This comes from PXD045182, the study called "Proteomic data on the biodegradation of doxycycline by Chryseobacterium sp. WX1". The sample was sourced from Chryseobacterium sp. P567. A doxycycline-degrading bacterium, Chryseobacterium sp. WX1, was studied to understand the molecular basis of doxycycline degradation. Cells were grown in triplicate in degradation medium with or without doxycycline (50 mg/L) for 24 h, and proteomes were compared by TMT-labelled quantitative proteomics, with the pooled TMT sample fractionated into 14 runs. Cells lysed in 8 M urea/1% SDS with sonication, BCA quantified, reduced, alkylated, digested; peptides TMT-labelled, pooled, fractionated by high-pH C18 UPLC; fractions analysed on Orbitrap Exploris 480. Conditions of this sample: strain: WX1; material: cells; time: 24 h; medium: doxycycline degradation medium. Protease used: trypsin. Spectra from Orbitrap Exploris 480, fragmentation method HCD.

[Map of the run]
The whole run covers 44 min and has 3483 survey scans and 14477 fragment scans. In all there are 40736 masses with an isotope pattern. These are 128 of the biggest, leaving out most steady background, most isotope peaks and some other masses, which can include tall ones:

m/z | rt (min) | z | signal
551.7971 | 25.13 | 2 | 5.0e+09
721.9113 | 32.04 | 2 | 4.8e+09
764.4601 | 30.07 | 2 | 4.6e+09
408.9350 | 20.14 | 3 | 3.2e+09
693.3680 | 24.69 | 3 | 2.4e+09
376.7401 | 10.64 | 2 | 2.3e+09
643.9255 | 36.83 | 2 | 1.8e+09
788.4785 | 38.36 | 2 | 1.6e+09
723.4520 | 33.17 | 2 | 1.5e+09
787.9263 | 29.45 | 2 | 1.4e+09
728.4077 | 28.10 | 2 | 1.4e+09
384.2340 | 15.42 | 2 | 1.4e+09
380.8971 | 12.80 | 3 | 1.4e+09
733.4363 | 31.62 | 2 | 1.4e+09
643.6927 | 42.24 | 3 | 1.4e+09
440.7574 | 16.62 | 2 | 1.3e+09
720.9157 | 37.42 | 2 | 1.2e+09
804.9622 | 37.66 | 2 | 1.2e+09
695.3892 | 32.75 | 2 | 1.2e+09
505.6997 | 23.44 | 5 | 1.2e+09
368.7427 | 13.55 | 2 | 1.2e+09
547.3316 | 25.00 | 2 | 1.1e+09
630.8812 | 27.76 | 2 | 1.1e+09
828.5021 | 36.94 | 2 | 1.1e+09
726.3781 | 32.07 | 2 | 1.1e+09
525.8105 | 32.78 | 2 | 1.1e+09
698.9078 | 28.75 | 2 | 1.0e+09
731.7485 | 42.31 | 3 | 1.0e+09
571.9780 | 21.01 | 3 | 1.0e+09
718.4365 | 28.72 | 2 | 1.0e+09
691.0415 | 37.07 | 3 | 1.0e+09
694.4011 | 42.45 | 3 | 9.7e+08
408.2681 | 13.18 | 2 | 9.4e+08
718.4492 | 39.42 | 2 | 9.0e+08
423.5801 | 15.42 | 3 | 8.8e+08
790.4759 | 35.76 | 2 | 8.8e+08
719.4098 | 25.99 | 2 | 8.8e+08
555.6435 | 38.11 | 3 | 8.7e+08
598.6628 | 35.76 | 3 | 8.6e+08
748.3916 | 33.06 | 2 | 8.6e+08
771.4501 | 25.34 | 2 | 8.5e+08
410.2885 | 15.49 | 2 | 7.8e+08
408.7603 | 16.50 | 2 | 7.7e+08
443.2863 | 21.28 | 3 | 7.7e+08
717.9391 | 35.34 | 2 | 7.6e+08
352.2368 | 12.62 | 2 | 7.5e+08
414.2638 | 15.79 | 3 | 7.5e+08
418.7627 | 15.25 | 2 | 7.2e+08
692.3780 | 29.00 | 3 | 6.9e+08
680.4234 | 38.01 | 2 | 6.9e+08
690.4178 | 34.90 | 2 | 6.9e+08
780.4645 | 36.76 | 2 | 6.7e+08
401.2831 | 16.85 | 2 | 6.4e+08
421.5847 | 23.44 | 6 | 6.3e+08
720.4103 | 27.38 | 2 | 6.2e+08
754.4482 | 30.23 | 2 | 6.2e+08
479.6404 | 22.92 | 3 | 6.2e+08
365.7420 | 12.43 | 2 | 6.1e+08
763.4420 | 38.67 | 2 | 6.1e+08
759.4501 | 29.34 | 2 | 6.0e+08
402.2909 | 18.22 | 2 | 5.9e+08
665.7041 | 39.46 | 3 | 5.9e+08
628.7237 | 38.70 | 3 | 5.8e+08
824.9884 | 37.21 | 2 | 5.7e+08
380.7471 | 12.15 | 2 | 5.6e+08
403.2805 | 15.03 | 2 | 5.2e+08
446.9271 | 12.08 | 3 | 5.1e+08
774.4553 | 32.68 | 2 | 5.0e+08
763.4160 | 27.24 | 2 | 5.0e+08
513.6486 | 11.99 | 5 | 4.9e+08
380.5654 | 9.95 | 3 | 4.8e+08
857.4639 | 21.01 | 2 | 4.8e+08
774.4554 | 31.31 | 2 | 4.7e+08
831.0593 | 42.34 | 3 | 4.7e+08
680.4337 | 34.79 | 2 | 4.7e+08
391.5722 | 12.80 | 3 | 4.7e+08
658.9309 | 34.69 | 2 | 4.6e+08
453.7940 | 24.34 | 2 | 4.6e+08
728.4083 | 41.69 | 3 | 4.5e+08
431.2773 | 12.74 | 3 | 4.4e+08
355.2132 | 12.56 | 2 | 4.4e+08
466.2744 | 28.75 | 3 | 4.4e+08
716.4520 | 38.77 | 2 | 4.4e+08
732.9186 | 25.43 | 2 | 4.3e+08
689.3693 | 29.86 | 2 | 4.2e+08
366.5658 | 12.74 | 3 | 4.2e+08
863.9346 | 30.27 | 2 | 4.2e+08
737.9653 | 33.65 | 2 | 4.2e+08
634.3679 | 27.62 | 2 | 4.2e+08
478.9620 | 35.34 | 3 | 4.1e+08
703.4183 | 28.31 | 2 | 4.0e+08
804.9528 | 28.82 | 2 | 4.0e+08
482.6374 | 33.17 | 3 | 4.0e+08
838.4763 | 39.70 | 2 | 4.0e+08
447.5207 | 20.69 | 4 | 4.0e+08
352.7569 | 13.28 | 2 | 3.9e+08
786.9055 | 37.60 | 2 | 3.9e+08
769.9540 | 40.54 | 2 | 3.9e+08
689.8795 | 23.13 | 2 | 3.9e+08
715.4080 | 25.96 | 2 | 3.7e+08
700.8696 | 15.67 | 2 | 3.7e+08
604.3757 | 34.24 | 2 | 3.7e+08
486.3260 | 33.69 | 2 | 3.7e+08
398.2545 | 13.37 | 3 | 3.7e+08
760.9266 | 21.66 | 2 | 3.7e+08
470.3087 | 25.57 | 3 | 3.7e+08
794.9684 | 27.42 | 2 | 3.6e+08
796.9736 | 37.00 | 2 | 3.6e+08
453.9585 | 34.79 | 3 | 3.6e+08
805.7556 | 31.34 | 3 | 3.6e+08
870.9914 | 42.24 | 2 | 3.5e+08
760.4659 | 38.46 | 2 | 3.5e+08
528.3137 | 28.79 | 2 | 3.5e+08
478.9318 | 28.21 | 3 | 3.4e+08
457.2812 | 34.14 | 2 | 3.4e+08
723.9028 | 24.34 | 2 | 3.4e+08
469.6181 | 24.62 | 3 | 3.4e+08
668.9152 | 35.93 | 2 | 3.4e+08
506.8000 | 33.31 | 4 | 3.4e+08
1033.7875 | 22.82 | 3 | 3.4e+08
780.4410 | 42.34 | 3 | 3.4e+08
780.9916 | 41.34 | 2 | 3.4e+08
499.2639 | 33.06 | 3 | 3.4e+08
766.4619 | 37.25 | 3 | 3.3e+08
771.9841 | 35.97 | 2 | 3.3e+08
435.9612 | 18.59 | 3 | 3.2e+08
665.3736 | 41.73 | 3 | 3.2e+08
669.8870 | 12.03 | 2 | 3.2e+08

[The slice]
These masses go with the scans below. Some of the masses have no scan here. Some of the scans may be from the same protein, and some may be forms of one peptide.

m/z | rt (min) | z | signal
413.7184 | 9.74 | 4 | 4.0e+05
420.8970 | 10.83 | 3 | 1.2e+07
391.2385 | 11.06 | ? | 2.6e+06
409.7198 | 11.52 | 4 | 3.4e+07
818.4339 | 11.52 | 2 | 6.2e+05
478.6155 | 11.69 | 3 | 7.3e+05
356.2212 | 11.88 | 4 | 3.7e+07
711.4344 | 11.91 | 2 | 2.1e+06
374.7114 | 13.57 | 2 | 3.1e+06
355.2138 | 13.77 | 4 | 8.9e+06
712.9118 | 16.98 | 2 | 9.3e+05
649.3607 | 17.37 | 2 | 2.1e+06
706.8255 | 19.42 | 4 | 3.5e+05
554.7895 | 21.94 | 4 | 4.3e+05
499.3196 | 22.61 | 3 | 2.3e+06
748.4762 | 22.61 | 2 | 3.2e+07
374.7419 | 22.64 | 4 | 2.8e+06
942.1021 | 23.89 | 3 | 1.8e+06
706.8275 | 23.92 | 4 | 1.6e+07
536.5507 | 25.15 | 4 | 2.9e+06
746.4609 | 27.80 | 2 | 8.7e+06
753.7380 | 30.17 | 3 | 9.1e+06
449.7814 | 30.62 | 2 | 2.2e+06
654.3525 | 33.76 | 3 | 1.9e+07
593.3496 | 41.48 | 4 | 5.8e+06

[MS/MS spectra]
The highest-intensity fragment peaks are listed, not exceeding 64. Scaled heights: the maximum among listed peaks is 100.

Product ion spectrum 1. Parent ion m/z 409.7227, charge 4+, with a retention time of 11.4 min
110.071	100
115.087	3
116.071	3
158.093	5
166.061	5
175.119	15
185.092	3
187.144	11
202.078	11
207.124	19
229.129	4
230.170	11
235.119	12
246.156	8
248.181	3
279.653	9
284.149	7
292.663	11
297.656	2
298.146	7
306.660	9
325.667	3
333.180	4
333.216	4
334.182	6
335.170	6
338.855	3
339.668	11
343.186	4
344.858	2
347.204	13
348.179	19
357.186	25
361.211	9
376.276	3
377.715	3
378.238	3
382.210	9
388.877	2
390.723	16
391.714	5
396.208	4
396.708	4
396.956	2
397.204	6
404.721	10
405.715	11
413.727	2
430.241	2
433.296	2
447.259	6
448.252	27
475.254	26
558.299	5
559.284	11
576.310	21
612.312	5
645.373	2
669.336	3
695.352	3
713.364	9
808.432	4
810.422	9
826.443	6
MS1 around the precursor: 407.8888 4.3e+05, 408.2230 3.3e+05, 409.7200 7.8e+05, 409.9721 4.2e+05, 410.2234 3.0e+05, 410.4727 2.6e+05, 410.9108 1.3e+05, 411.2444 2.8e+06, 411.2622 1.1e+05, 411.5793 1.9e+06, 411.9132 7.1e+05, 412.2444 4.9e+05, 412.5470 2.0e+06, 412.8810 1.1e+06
Peak identities: 175.119 y1 +R, 246.156 y2 +A, 347.204 y3 +T, 448.252 y4 +T, 576.310 y5 +Q, 810.422 y7 +PH, 405.715 y7(2+), 361.211 b1 +[+229.1629]-M, 475.254 b2 +N, 612.312 b3 +H, 306.660 b3(2+), 713.364 b4 +T, 357.186 b4(2+), 826.443 b5 +I, 413.727 b5(2+), 158.093 y1-17, 229.129 y2-17, 430.241 y4-18, 558.299 y5-18, 559.284 y5-17, 279.653 y5-18(2+), 396.708 y7-18(2+), 397.204 y7-17(2+), 297.656 b3-18(2+), 298.146 b3-17(2+), 695.352 b4-18, 348.179 b4-18(2+), 808.432 b5-18, 404.721 b5-18(2+), 333.216 a1, 447.259 a2, 207.124 int(PH-28), 235.119 int(PH), 110.071 imm(H), 230.170 tag ion
Ranking: {"[+229.1629]-MNHTIPHQTTAR": "90%"}
From: Small ribosomal subunit protein uS5 (rpsE, A0A1Z3W7G6, Chryseobacterium indologenes)

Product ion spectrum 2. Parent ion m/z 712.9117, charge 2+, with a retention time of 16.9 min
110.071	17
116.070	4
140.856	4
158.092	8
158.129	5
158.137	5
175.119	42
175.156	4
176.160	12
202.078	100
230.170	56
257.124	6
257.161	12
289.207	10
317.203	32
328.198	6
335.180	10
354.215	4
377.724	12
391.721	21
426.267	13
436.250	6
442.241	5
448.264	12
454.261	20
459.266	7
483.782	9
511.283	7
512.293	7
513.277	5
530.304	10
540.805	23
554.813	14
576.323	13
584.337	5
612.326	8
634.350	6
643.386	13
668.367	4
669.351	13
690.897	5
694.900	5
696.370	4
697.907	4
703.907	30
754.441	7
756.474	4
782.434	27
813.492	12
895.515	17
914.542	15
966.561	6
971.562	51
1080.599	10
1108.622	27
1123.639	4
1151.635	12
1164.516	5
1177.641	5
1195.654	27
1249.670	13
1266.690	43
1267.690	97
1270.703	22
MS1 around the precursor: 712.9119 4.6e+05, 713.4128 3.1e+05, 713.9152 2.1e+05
Peak identities: 175.119 y1 +R, 459.266 y5, 530.304 y6 +A, 643.386 y7 +I, 756.474 y8 +L, 813.492 y9 +G, 914.542 y10 +T, 971.562 y11 +G, 1108.622 y12 +H, 554.813 y12(2+), 317.203 b1 +[+229.1629]-S, 454.261 b2 +H, 511.283 b3 +G, 612.326 b4 +T, 669.351 b5 +G, 782.434 b6 +L, 391.721 b6(2+), 895.515 b7 +I, 448.264 b7(2+), 966.561 b8 +A, 483.782 b8(2+), 512.293 b9(2+) +G, 1080.599 b10 +G, 540.805 b10(2+), 1151.635 b11 +A, 576.323 b11(2+), 158.092 y1-17, 257.161 y2-17, 328.198 y3-17, 442.241 y5-17, 513.277 y6-17, 436.250 b2-18, 289.207 a1, 426.267 a2, 584.337 a4, 754.441 a6, 1123.639 a11, 703.907 precursor-18(2+), 257.124 int(AGGA), 110.071 imm(H), 230.170 tag ion
Ranking: {"[+229.1629]-SHGTGLIAGGAVR": "99%"}
From: Small ribosomal subunit protein uS5 (rpsE, A0A1Z3W7G6, Chryseobacterium indologenes)

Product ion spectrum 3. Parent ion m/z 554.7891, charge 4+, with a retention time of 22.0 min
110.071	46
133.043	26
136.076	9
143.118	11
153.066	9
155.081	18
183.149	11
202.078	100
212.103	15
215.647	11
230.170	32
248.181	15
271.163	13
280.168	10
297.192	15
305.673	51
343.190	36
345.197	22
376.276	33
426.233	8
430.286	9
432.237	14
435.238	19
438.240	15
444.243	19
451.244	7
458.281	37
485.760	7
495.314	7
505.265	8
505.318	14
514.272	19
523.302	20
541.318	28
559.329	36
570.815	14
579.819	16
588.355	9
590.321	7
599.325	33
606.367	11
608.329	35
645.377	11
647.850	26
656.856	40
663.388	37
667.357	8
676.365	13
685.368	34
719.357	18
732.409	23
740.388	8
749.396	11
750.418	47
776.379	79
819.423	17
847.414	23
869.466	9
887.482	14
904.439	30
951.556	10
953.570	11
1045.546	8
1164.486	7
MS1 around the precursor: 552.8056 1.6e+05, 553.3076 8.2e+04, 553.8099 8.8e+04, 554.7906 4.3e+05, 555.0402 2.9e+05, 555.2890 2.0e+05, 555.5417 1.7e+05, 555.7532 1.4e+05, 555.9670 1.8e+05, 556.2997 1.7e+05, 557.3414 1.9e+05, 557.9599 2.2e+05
Peak identities: nothing assigned
Ranking: unknown

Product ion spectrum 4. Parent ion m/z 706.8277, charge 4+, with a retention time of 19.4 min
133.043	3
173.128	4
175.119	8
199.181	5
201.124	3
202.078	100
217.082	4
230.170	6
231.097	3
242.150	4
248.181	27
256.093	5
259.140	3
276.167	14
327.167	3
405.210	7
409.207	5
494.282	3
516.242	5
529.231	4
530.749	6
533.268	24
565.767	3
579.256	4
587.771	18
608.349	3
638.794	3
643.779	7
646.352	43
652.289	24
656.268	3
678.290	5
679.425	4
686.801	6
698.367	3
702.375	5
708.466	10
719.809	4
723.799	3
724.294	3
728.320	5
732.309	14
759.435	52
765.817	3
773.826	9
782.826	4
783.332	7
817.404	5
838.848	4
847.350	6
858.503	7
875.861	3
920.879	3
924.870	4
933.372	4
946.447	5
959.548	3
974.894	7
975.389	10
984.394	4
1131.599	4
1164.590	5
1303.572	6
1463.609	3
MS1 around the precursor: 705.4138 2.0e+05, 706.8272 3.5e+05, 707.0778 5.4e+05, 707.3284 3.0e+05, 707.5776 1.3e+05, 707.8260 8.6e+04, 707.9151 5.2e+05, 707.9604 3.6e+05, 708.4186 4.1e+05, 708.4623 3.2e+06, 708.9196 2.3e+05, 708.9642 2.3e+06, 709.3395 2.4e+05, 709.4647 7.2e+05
Peak identities: 175.119 y1 +R, 276.167 y2 +T, 405.210 y3 +E, 533.268 y4 +Q, 646.352 y5 +I, 759.435 y6 +L, 858.503 y7 +V, 959.548 y8 +T, 1131.599 y10 +GD, 494.282 b2 +[+229.1629]-YT, 702.375 b4 +AH, 817.404 b5 +D, 409.207 b5(2+), 946.447 b6 +E, 530.749 b7(2+) +N, 587.771 b8(2+) +N, 1303.572 b9 +E, 652.289 b9(2+), 1463.609 b10 +C[+57.0215], 732.309 b10(2+), 782.826 b11(2+) +T, 847.350 b12(2+) +E, 875.861 b13(2+) +G, 933.372 b14(2+) +D, 259.140 y2-17, 516.242 y4-17, 579.256 b8-17(2+), 643.779 b9-17(2+), 723.799 b10-17(2+), 773.826 b11-18(2+), 924.870 b14-17(2+), 974.894 b15-18(2+), 975.389 b15-17(2+), 173.128 int(TV-28), 201.124 int(TV), 217.082 int(DT), 231.097 int(TE), 242.150 int(IQ), 133.043 imm(C(cam)), 230.170 tag ion, 783.332 b11(2+) isotope
Ranking: {"[+229.1629]-YTAHDENNEC[+57.0215]TEGDTVLIQETR": "99%"}
From: Small ribosomal subunit protein uS17 (rpsQ, A0A1Z3W7D3, Chryseobacterium indologenes)

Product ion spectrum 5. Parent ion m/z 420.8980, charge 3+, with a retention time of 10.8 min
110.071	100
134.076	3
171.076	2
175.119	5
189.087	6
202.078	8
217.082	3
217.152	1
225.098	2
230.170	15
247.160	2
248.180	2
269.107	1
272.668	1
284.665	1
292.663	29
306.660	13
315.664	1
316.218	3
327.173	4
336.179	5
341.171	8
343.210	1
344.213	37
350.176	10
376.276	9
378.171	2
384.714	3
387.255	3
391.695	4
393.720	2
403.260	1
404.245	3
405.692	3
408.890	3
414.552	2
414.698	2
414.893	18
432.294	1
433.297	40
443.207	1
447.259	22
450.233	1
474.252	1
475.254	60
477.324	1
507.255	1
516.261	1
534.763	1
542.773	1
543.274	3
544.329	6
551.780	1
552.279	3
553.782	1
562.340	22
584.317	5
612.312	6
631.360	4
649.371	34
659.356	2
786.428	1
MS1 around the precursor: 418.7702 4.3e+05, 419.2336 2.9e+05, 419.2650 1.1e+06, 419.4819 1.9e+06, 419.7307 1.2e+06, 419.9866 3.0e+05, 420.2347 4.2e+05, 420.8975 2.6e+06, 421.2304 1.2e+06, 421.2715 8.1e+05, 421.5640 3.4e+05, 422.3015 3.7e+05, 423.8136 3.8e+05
Peak identities: 376.276 y1 +K[+229.1629], 433.297 y2 +G, 217.152 y2(2+), 562.340 y3 +E, 649.371 y4 +S, 786.428 y5 +H, 393.720 y5(2+), 344.213 b1 +[+229.1629]-N, 475.254 b2 +M, 612.312 b3 +H, 306.660 b3(2+), 350.176 b4(2+) +S, 414.698 b5(2+) +E, 443.207 b6(2+) +G, 544.329 y3-18, 272.668 y3-18(2+), 631.360 y4-18, 384.714 y5-18(2+), 450.233 y6-18(2+), 341.171 b4-18(2+), 405.692 b5-18(2+), 316.218 a1, 447.259 a2, 584.317 a3, 414.893 precursor-18(3+), 189.087 int(SE-28), 217.082 int(SE), 225.098 int(HS), 269.107 int(MH), 110.071 imm(H), 230.170 tag ion
Ranking: {"[+229.1629]-NMHSEGK[+229.1629]": "99%"}
From: Beta-ketoacyl-[acyl-carrier-protein] synthase III (fabH, A0A411DIT0, Chryseobacterium indologenes)

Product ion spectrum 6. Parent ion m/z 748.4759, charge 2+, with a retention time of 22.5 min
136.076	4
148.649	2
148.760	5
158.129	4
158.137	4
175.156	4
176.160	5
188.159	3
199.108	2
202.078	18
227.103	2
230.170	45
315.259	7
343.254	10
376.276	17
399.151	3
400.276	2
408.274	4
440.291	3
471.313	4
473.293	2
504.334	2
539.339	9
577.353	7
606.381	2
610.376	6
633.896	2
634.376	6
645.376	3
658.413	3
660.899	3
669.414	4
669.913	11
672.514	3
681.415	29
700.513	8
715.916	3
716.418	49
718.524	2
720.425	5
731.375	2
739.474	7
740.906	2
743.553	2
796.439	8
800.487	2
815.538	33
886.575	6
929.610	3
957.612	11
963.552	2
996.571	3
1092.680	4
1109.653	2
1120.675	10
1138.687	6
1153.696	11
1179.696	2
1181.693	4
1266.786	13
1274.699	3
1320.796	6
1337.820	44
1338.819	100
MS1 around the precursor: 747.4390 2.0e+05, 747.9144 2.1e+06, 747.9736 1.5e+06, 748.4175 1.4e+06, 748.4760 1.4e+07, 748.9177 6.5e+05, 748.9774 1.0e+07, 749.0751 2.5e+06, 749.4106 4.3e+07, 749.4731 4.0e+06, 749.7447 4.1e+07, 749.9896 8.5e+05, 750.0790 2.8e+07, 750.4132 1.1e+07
Peak identities: 376.276 y1 +K[+229.1629], 539.339 y2 +Y, 610.376 y3 +A, 681.415 y4 +A, 796.439 y5 +D, 1153.696 y6 +K[+229.1629], 577.353 y6(2+), 343.254 b1 +[+229.1629]-I, 700.513 b2 +K[+229.1629], 815.538 b3 +D, 886.575 b4 +A, 957.612 b5 +A, 1120.675 b6 +Y, 315.259 a1, 672.514 a2, 1092.680 a6, 739.474 precursor-18(2+), 136.076 imm(Y), 230.170 tag ion
Ranking: {"[+229.1629]-IK[+229.1629]DAAYK[+229.1629]": "99%"}
From: Large ribosomal subunit protein bL19 (rplS, A0A1Z3VXZ7, Chryseobacterium indologenes)

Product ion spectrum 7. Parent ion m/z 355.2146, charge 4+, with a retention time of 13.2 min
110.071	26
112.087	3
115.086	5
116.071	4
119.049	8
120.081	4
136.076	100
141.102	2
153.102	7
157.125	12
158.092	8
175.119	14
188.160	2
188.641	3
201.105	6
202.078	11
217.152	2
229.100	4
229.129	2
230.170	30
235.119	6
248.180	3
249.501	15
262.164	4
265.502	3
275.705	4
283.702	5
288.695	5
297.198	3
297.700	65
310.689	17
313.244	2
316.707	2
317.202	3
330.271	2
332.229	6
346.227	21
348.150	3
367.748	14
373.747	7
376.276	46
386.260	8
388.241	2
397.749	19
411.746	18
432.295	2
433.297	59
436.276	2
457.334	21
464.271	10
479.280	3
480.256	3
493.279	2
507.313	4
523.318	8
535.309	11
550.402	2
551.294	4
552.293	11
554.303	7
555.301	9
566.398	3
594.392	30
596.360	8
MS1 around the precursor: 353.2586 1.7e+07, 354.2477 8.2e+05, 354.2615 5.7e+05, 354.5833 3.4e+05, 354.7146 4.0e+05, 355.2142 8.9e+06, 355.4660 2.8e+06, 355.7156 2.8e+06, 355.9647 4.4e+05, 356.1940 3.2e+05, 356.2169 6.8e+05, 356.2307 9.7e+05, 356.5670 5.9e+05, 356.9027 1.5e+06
Peak identities: 376.276 y1 +K[+229.1629], 188.641 y1(2+), 433.297 y2 +G, 217.152 y2(2+), 596.360 y3 +Y, 457.334 b2 +VK[+229.1629], 594.392 b3 +H, 297.700 b3(2+), 346.227 b4(2+) +P, 411.746 b5(2+) +M, 493.279 b6(2+) +Y, 288.695 b3-18(2+), 566.398 a3, 201.105 int(PM-28), 229.100 int(PM), 235.119 int(HP), 110.071 imm(H), 136.076 imm(Y), 230.170 tag ion
Ranking: {"VK[+229.1629]HPMYGK[+229.1629]": "98%"}
From: Small ribosomal subunit protein uS17 (rpsQ, A0A1Z3W7D3, Chryseobacterium indologenes)

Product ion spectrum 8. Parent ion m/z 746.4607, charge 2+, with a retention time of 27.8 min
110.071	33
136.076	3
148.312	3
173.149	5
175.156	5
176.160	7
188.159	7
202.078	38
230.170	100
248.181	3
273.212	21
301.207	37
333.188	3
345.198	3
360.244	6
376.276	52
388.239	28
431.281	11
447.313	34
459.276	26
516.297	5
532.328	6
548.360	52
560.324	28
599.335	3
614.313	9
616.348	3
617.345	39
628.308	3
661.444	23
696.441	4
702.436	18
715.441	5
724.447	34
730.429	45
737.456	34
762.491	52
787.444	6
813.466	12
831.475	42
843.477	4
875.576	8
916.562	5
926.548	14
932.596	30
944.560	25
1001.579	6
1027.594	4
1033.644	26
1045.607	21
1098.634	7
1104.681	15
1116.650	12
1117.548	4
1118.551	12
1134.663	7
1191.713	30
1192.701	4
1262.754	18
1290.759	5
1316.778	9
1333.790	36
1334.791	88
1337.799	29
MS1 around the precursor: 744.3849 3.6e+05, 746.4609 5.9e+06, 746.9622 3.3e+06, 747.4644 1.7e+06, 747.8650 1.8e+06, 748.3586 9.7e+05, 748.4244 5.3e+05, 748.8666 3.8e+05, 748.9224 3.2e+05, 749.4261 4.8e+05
Peak identities: 376.276 y1 +K[+229.1629], 447.313 y2 +A, 548.360 y3 +T, 661.444 y4 +I, 762.491 y5 +T, 875.576 y6 +I, 932.596 y7 +G, 1033.644 y8 +T, 1104.681 y9 +A, 1191.713 y10 +S, 301.207 b1 +[+229.1629]-A, 388.239 b2 +S, 459.276 b3 +A, 560.324 b4 +T, 617.345 b5 +G, 730.429 b6 +I, 831.475 b7 +T, 944.560 b8 +I, 1045.607 b9 +T, 1116.650 b10 +A, 599.335 b5-18, 813.466 b7-18, 926.548 b8-18, 1027.594 b9-18, 1098.634 b10-18, 273.212 a1, 360.244 a2, 431.281 a3, 532.328 a4, 702.436 a6, 916.562 a8, 737.456 precursor-18(2+), 230.170 tag ion
Ranking: {"[+229.1629]-ASATGITITAK[+229.1629]": "99%"}
From: ROK family protein (EG352_14400, A0AAD0YXT2, Chryseobacterium indologenes)

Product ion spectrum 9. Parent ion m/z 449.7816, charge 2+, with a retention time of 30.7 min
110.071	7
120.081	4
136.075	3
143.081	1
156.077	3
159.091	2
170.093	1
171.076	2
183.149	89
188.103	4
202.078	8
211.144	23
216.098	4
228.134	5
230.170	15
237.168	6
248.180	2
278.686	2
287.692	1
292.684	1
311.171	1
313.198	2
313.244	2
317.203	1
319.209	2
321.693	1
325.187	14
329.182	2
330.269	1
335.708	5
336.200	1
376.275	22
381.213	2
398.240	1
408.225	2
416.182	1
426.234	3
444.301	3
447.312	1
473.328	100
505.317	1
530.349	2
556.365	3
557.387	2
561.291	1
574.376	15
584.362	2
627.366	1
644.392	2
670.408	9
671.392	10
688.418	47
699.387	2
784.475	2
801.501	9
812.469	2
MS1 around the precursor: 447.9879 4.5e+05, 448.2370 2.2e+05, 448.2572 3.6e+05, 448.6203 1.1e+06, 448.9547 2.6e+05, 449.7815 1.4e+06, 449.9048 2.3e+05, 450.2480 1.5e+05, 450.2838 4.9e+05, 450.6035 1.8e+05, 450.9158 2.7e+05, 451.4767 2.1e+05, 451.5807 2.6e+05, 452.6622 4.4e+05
Peak identities: nothing assigned
Ranking: no reliable match

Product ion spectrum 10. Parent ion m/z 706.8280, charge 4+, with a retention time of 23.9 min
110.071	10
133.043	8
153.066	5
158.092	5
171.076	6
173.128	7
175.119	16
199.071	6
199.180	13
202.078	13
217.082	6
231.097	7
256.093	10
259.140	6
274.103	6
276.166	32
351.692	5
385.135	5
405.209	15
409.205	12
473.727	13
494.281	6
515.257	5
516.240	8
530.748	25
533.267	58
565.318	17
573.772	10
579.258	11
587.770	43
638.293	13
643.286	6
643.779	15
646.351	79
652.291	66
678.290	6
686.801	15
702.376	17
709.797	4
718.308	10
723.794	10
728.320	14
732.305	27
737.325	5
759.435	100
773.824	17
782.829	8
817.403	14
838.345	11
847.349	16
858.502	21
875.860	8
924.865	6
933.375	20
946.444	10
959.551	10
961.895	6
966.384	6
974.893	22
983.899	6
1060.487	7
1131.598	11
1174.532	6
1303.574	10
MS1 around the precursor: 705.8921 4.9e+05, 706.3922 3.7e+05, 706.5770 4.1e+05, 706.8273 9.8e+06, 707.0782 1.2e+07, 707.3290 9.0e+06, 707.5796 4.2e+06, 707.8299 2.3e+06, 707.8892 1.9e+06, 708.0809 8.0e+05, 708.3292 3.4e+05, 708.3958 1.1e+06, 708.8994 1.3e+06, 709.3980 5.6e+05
Same precursor as scan 4, but 4 min later. Shared peaks include scan 4's y2, y3, y4, y5, y6, y7, y8 and y10.
Peak identities: 175.119 y1 +R, 276.166 y2 +T, 405.209 y3 +E, 533.267 y4 +Q, 646.351 y5 +I, 759.435 y6 +L, 858.502 y7 +V, 959.551 y8 +T, 1131.598 y10 +GD, 494.281 b2 +[+229.1629]-YT, 565.318 b3 +A, 702.376 b4 +H, 351.692 b4(2+), 817.403 b5 +D, 409.205 b5(2+), 946.444 b6 +E, 473.727 b6(2+), 1060.487 b7 +N, 530.748 b7(2+), 1174.532 b8 +N, 587.770 b8(2+), 1303.574 b9 +E, 652.291 b9(2+), 732.305 b10(2+) +C[+57.0215], 782.829 b11(2+) +T, 847.349 b12(2+) +E, 875.860 b13(2+) +G, 933.375 b14(2+) +D, 983.899 b15(2+) +T, 158.092 y1-17, 259.140 y2-17, 515.257 y4-18, 516.240 y4-17, 579.258 b8-17(2+), 643.286 b9-18(2+), 643.779 b9-17(2+), 723.794 b10-17(2+), 773.824 b11-18(2+), 838.345 b12-18(2+), 924.865 b14-17(2+), 974.893 b15-18(2+), 199.071 int(DT-18), 217.082 int(DT), 231.097 int(TE), 256.093 int(GDT-18), 274.103 int(GDT), 110.071 imm(H), 133.043 imm(C(cam))
Ranking: {"[+229.1629]-YTAHDENNEC[+57.0215]TEGDTVLIQETR": "99%"}
From: Small ribosomal subunit protein uS17 (rpsQ, A0A1Z3W7D3, Chryseobacterium indologenes)

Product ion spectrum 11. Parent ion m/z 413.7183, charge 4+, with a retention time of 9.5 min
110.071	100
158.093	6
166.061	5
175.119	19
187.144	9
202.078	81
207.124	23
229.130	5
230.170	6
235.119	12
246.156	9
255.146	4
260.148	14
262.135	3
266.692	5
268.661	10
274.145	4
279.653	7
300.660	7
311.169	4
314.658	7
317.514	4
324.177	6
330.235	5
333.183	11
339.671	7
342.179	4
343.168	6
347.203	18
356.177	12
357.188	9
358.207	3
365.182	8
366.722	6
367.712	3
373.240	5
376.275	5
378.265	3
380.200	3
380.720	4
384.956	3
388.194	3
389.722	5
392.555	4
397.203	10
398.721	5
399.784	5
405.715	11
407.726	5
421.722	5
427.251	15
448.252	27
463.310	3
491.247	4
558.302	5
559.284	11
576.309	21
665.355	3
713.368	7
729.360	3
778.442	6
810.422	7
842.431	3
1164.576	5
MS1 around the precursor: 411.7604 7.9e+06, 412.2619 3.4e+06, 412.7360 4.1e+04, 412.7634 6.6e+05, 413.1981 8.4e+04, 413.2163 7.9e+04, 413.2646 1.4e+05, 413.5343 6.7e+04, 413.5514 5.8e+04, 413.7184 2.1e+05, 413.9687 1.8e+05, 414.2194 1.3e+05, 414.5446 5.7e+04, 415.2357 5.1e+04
Against scan 1, this peptide measures about 15.98 Da heavier. Recurring here: that scan's y1, y2, y3, y4, y5, y7 and y7(2+). Shifted by that mass, divided by the ion's charge: scan 1's b2 to 491.247, b3(2+) to 314.658, b4 to 729.360, b4(2+) to 365.182, b5 to 842.431.
Peak identities: 175.119 y1 +R, 246.156 y2 +A, 347.203 y3 +T, 448.252 y4 +T, 576.309 y5 +Q, 713.368 y6 +H, 357.188 y6(2+), 810.422 y7 +P, 405.715 y7(2+), 491.247 b2 +[+229.1629]-M[+15.9949]N, 314.658 b3(2+) +H, 729.360 b4 +T, 365.182 b4(2+), 842.431 b5 +I, 421.722 b5(2+), 158.093 y1-17, 229.130 y2-17, 558.302 y5-18, 559.284 y5-17, 279.653 y5-18(2+), 397.203 y7-17(2+), 427.251 b2-64, 665.355 b4-64, 356.177 b4-18(2+), 778.442 b5-64, 207.124 int(PH-28), 235.119 int(PH), 110.071 imm(H), 230.170 tag ion
Ranking: {"[+229.1629]-M[+15.9949]NHTIPHQTTAR": "99%"}
From: Small ribosomal subunit protein uS5 (rpsE, A0A1Z3W7G6, Chryseobacterium indologenes)

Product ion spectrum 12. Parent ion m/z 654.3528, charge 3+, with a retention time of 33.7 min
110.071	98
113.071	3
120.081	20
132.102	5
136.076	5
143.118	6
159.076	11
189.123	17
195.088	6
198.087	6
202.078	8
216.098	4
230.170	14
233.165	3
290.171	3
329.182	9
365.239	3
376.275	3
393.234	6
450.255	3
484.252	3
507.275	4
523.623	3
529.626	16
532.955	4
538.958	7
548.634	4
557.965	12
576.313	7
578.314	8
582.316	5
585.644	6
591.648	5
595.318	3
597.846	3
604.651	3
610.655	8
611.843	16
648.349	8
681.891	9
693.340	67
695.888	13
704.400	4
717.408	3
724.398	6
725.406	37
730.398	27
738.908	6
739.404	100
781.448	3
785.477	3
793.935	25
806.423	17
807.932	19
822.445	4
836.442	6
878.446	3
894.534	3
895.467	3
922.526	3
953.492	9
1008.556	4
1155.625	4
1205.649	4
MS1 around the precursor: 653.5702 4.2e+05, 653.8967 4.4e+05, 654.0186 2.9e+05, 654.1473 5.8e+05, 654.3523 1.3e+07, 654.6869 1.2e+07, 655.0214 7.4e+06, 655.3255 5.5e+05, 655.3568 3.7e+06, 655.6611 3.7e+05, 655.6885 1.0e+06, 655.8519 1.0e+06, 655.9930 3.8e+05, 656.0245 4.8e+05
Peak identities: 132.102 y1 +L, 189.123 y2 +G, 290.171 y3 +T, 484.252 y5 +HG, 895.467 y9, 1008.556 y10 +L, 1155.625 y11 +F, 393.234 b1 +[+229.1629]-Y, 450.255 b2 +G, 507.275 b3 +G, 578.314 b4 +A, 693.340 b5 +D, 806.423 b6 +I, 953.492 b7 +F, 611.843 b9(2+) +LR, 695.888 b11(2+) +PA, 739.404 b12(2+) +S, 807.932 b13(2+) +H, 836.442 b14(2+) +G, 329.182 y4-18, 878.446 y9-17, 1205.649 b9-17, 730.398 b12-18(2+), 365.239 a1, 648.349 precursor-18(3+), 159.076 int(AS), 195.088 int(HG), 198.087 int(GTG-18), 216.098 int(GTG), 110.071 imm(H), 120.081 imm(F), 136.076 imm(Y), 230.170 tag ion
Ranking: {"[+229.1629]-YGGADIFLRPASHGTGL": "99%"}
From: Small ribosomal subunit protein uS5 (rpsE, A0A1Z3W7G6, Chryseobacterium indologenes)

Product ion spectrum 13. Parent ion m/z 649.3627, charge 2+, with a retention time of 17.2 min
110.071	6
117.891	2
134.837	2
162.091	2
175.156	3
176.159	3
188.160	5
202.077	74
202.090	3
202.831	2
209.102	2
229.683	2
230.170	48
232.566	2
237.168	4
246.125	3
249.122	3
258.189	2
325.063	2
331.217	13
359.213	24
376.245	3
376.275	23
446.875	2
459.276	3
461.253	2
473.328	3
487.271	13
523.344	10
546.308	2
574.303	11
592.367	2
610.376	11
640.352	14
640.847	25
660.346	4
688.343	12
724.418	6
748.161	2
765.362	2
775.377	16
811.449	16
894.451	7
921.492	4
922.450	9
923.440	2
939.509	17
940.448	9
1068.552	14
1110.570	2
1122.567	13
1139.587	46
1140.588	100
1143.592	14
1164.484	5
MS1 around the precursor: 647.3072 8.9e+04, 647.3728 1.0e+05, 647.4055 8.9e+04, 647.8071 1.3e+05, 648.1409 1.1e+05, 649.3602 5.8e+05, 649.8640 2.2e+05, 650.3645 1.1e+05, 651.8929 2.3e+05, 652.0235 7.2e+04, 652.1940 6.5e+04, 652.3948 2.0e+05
Peak identities: 376.275 y1 +K[+229.1629], 523.344 y2 +F, 610.376 y3 +S, 724.418 y4 +N, 939.509 y6 +NT, 359.213 b1 +[+229.1629]-E, 574.303 b3 +NT, 688.343 b4 +N, 775.377 b5 +S, 922.450 b6 +F, 592.367 y3-18, 921.492 y6-18, 461.253 y6-18(2+), 331.217 a1, 546.308 a3, 660.346 a4, 894.451 a6, 640.352 precursor-18(2+), 640.847 precursor-17(2+), 230.170 tag ion
Ranking: {"[+229.1629]-ENTNSFK[+229.1629]": "80%"}
From: Uncharacterized protein (CRDW_08240, A0ABM8K3G7, Chryseobacterium gambrini), if the peptide is right

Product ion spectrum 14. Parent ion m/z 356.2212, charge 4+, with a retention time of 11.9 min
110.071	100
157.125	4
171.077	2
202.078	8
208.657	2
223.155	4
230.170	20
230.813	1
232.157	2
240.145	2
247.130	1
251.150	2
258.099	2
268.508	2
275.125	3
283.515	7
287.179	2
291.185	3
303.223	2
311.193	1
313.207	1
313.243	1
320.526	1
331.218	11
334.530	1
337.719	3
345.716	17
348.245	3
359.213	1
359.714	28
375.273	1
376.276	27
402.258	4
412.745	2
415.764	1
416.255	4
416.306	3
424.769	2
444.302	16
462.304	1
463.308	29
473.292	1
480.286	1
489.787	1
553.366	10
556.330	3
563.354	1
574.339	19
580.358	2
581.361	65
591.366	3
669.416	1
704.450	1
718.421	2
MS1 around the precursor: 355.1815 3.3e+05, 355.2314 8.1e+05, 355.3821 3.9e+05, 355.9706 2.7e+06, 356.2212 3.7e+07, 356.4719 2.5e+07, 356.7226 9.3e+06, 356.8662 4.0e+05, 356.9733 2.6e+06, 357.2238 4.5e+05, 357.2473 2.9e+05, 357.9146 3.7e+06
Peak identities: 376.276 y1 +K[+229.1629], 463.308 y2 +S, 232.157 y2(2+), 591.366 y3 +Q, 704.450 y4 +I, 489.787 y6(2+) +HH, 331.218 b1 +[+229.1629]-T, 444.302 b2 +I, 581.361 b3 +H, 291.185 b3(2+), 718.421 b4 +H, 359.714 b4(2+), 240.145 b4(3+), 416.255 b5(2+) +I, 480.286 b6(2+) +Q, 320.526 b6(3+), 223.155 y2-18(2+), 574.339 y3-17, 287.179 y3-18(2+), 412.745 y5-17(2+), 563.354 b3-18, 303.223 a1, 416.306 a2, 553.366 a3, 247.130 int(HH-28), 251.150 int(IH), 275.125 int(HH), 110.071 imm(H), 230.170 tag ion
Ranking: {"[+229.1629]-TIHHIQSK[+229.1629]": "99%"}
From: Ribulose-phosphate 3-epimerase (rpe, A0A1Z3VZC5, Chryseobacterium indologenes)

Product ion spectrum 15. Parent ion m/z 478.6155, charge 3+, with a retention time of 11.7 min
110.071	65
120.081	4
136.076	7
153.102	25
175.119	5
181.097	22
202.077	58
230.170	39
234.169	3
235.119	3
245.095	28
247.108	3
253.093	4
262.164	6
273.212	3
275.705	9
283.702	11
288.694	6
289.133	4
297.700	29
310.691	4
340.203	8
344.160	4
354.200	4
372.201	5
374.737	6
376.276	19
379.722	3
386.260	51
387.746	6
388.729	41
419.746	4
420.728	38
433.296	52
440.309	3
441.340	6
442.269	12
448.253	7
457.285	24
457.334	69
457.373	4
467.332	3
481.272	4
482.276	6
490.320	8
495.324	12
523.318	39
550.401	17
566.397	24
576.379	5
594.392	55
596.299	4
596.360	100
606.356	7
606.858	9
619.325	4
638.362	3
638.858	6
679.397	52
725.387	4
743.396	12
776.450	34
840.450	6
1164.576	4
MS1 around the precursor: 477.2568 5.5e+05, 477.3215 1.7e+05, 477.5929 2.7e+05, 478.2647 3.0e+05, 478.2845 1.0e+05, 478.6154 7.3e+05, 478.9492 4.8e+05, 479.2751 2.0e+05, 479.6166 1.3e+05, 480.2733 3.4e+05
Compared with scan 7, the neutral mass is about 16.00 Da heavier. Shared peaks include scan 7's b2, b3, b3(2+), y1, y2 and y3. Moved by the same mass, divided by the ion's charge: that scan's b5(2+) to 419.746.
Peak identities: 376.276 y1 +K[+229.1629], 433.296 y2 +G, 596.360 y3 +Y, 743.396 y4 +M[+15.9949], 372.201 y4(2+), 840.450 y5 +P, 420.728 y5(2+), 457.334 b2 +VK[+229.1629], 594.392 b3 +H, 297.700 b3(2+), 419.746 b5(2+) +PM[+15.9949], 679.397 y4-64, 725.387 y4-18, 340.203 y4-64(2+), 776.450 y5-64, 388.729 y5-64(2+), 440.309 b2-17, 576.379 b3-18, 288.694 b3-18(2+), 566.397 a3, 457.285 precursor-64(3+), 235.119 int(HP), 245.095 int(PM[+15.9949]), 467.332 int(K[+229.1629]H-28), 495.324 int(K[+229.1629]H), 110.071 imm(H), 136.076 imm(Y), 230.170 tag ion
Ranking: {"VK[+229.1629]HPM[+15.9949]YGK[+229.1629]": "99%"}
From: Small ribosomal subunit protein uS17 (rpsQ, A0A1Z3W7D3, Chryseobacterium indologenes)

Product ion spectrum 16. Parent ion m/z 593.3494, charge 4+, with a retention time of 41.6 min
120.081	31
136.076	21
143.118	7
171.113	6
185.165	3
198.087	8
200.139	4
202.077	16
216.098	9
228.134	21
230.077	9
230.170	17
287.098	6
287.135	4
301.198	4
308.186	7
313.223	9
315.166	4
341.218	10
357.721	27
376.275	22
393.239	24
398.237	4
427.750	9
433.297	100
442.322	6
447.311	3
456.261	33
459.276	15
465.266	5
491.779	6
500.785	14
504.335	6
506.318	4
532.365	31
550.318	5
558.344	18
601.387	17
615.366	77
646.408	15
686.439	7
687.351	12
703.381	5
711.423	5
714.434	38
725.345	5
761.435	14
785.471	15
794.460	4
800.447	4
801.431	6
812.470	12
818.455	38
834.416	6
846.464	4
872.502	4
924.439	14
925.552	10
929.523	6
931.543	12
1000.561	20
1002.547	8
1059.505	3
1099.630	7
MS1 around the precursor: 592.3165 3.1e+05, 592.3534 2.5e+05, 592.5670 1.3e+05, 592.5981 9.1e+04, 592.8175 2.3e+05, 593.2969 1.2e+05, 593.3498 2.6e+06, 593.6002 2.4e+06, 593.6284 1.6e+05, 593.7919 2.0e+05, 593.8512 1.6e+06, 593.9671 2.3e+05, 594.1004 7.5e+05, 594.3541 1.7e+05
Peak identities: 376.275 y1 +K[+229.1629], 433.297 y2 +G, 532.365 y3 +V, 646.408 y4 +N, 761.435 y5 +N[+0.9840], 818.455 y6 +G, 931.543 y7 +L, 459.276 b3 +[+229.1629]-GTA, 558.344 b4 +V, 615.366 b5 +G, 714.434 b6 +V, 785.471 b7 +A, 872.502 b8 +S, 929.523 b9 +G, 1000.561 b10 +A, 1099.630 b11 +V, 801.431 y6-17, 686.439 a6, 143.118 int(AV-28), 171.113 int(AV), 198.087 int(ASG-18), 216.098 int(ASG), 228.134 int(AVG), 230.077 int(N[+0.9840]N), 287.098 int(GN[+0.9840]N), 287.135 int(ASGA), 315.166 int(GVAS), 341.218 int(GAVL), 230.170 tag ion
Ranking: {"[+229.1629]-GTAVGVASGAVLGGILGN[+0.9840]NVGK[+229.1629]": "50%", "[+229.1629]-GTAVGVASGAVIGGILGN[+0.9840]NVGK[+229.1629]": "50%"}
From: OmpA family protein (CRDW_37480, A0A1N7NAS6, Chryseobacterium gambrini)

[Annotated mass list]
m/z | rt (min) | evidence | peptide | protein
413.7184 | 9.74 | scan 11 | [+229.1629]-M[+15.9949]NHTIPHQTTAR | rpsE
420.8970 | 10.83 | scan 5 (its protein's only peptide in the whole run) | [+229.1629]-NMHSEGK[+229.1629] | fabH (rests on one peptide)
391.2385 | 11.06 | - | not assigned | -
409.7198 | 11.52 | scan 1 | [+229.1629]-MNHTIPHQTTAR | rpsE
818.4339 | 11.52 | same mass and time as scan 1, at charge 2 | [+229.1629]-MNHTIPHQTTAR | rpsE
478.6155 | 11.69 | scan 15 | VK[+229.1629]HPM[+15.9949]YGK[+229.1629] | rpsQ
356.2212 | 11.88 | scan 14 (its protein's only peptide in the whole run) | [+229.1629]-TIHHIQSK[+229.1629] | rpe (rests on one peptide)
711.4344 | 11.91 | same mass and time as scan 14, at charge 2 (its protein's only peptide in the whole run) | [+229.1629]-TIHHIQSK[+229.1629] | rpe (rests on one peptide)
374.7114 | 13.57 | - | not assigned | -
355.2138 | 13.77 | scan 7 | VK[+229.1629]HPMYGK[+229.1629] | rpsQ
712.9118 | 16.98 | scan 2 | [+229.1629]-SHGTGLIAGGAVR | rpsE
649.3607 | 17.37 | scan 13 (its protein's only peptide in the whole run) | [+229.1629]-ENTNSFK[+229.1629] (uncertain) | Uncharacterized protein (A0ABM8K3G7), if the peptide is right (rests on one peptide)
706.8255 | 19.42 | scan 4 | [+229.1629]-YTAHDENNEC[+57.0215]TEGDTVLIQETR | rpsQ
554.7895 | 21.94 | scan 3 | not assigned | -
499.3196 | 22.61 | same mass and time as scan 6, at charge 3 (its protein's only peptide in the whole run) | [+229.1629]-IK[+229.1629]DAAYK[+229.1629] | rplS (rests on one peptide)
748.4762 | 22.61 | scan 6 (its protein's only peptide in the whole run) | [+229.1629]-IK[+229.1629]DAAYK[+229.1629] | rplS (rests on one peptide)
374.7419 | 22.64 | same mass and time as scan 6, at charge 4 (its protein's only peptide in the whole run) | [+229.1629]-IK[+229.1629]DAAYK[+229.1629] | rplS (rests on one peptide)
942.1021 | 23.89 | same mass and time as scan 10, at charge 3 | [+229.1629]-YTAHDENNEC[+57.0215]TEGDTVLIQETR | rpsQ
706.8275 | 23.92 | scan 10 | [+229.1629]-YTAHDENNEC[+57.0215]TEGDTVLIQETR | rpsQ
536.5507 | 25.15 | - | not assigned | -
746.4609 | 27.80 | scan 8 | [+229.1629]-ASATGITITAK[+229.1629] | ROK family protein (A0AAD0YXT2)
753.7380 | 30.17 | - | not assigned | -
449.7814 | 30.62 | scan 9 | not assigned | -
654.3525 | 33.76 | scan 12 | [+229.1629]-YGGADIFLRPASHGTGL | rpsE
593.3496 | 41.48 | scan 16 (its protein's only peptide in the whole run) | [+229.1629]-GTAVGVASGAVLGGILGN[+0.9840]NVGK[+229.1629] (I or L uncertain) | OmpA family protein (A0A1N7NAS6) (rests on one peptide)

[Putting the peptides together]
- Scans 1, 2, 11 and 12: 3 peptides of Small ribosomal subunit protein uS5 (rpsE, A0A1Z3W7G6, Chryseobacterium indologenes). These scans cover residues 83-118 of its 173 residues.
- Scans 4, 7, 10 and 15: 2 peptides of Small ribosomal subunit protein uS17 (rpsQ, A0A1Z3W7D3, Chryseobacterium indologenes). These scans cover residues 30-37 and 45-66 of its 84 residues.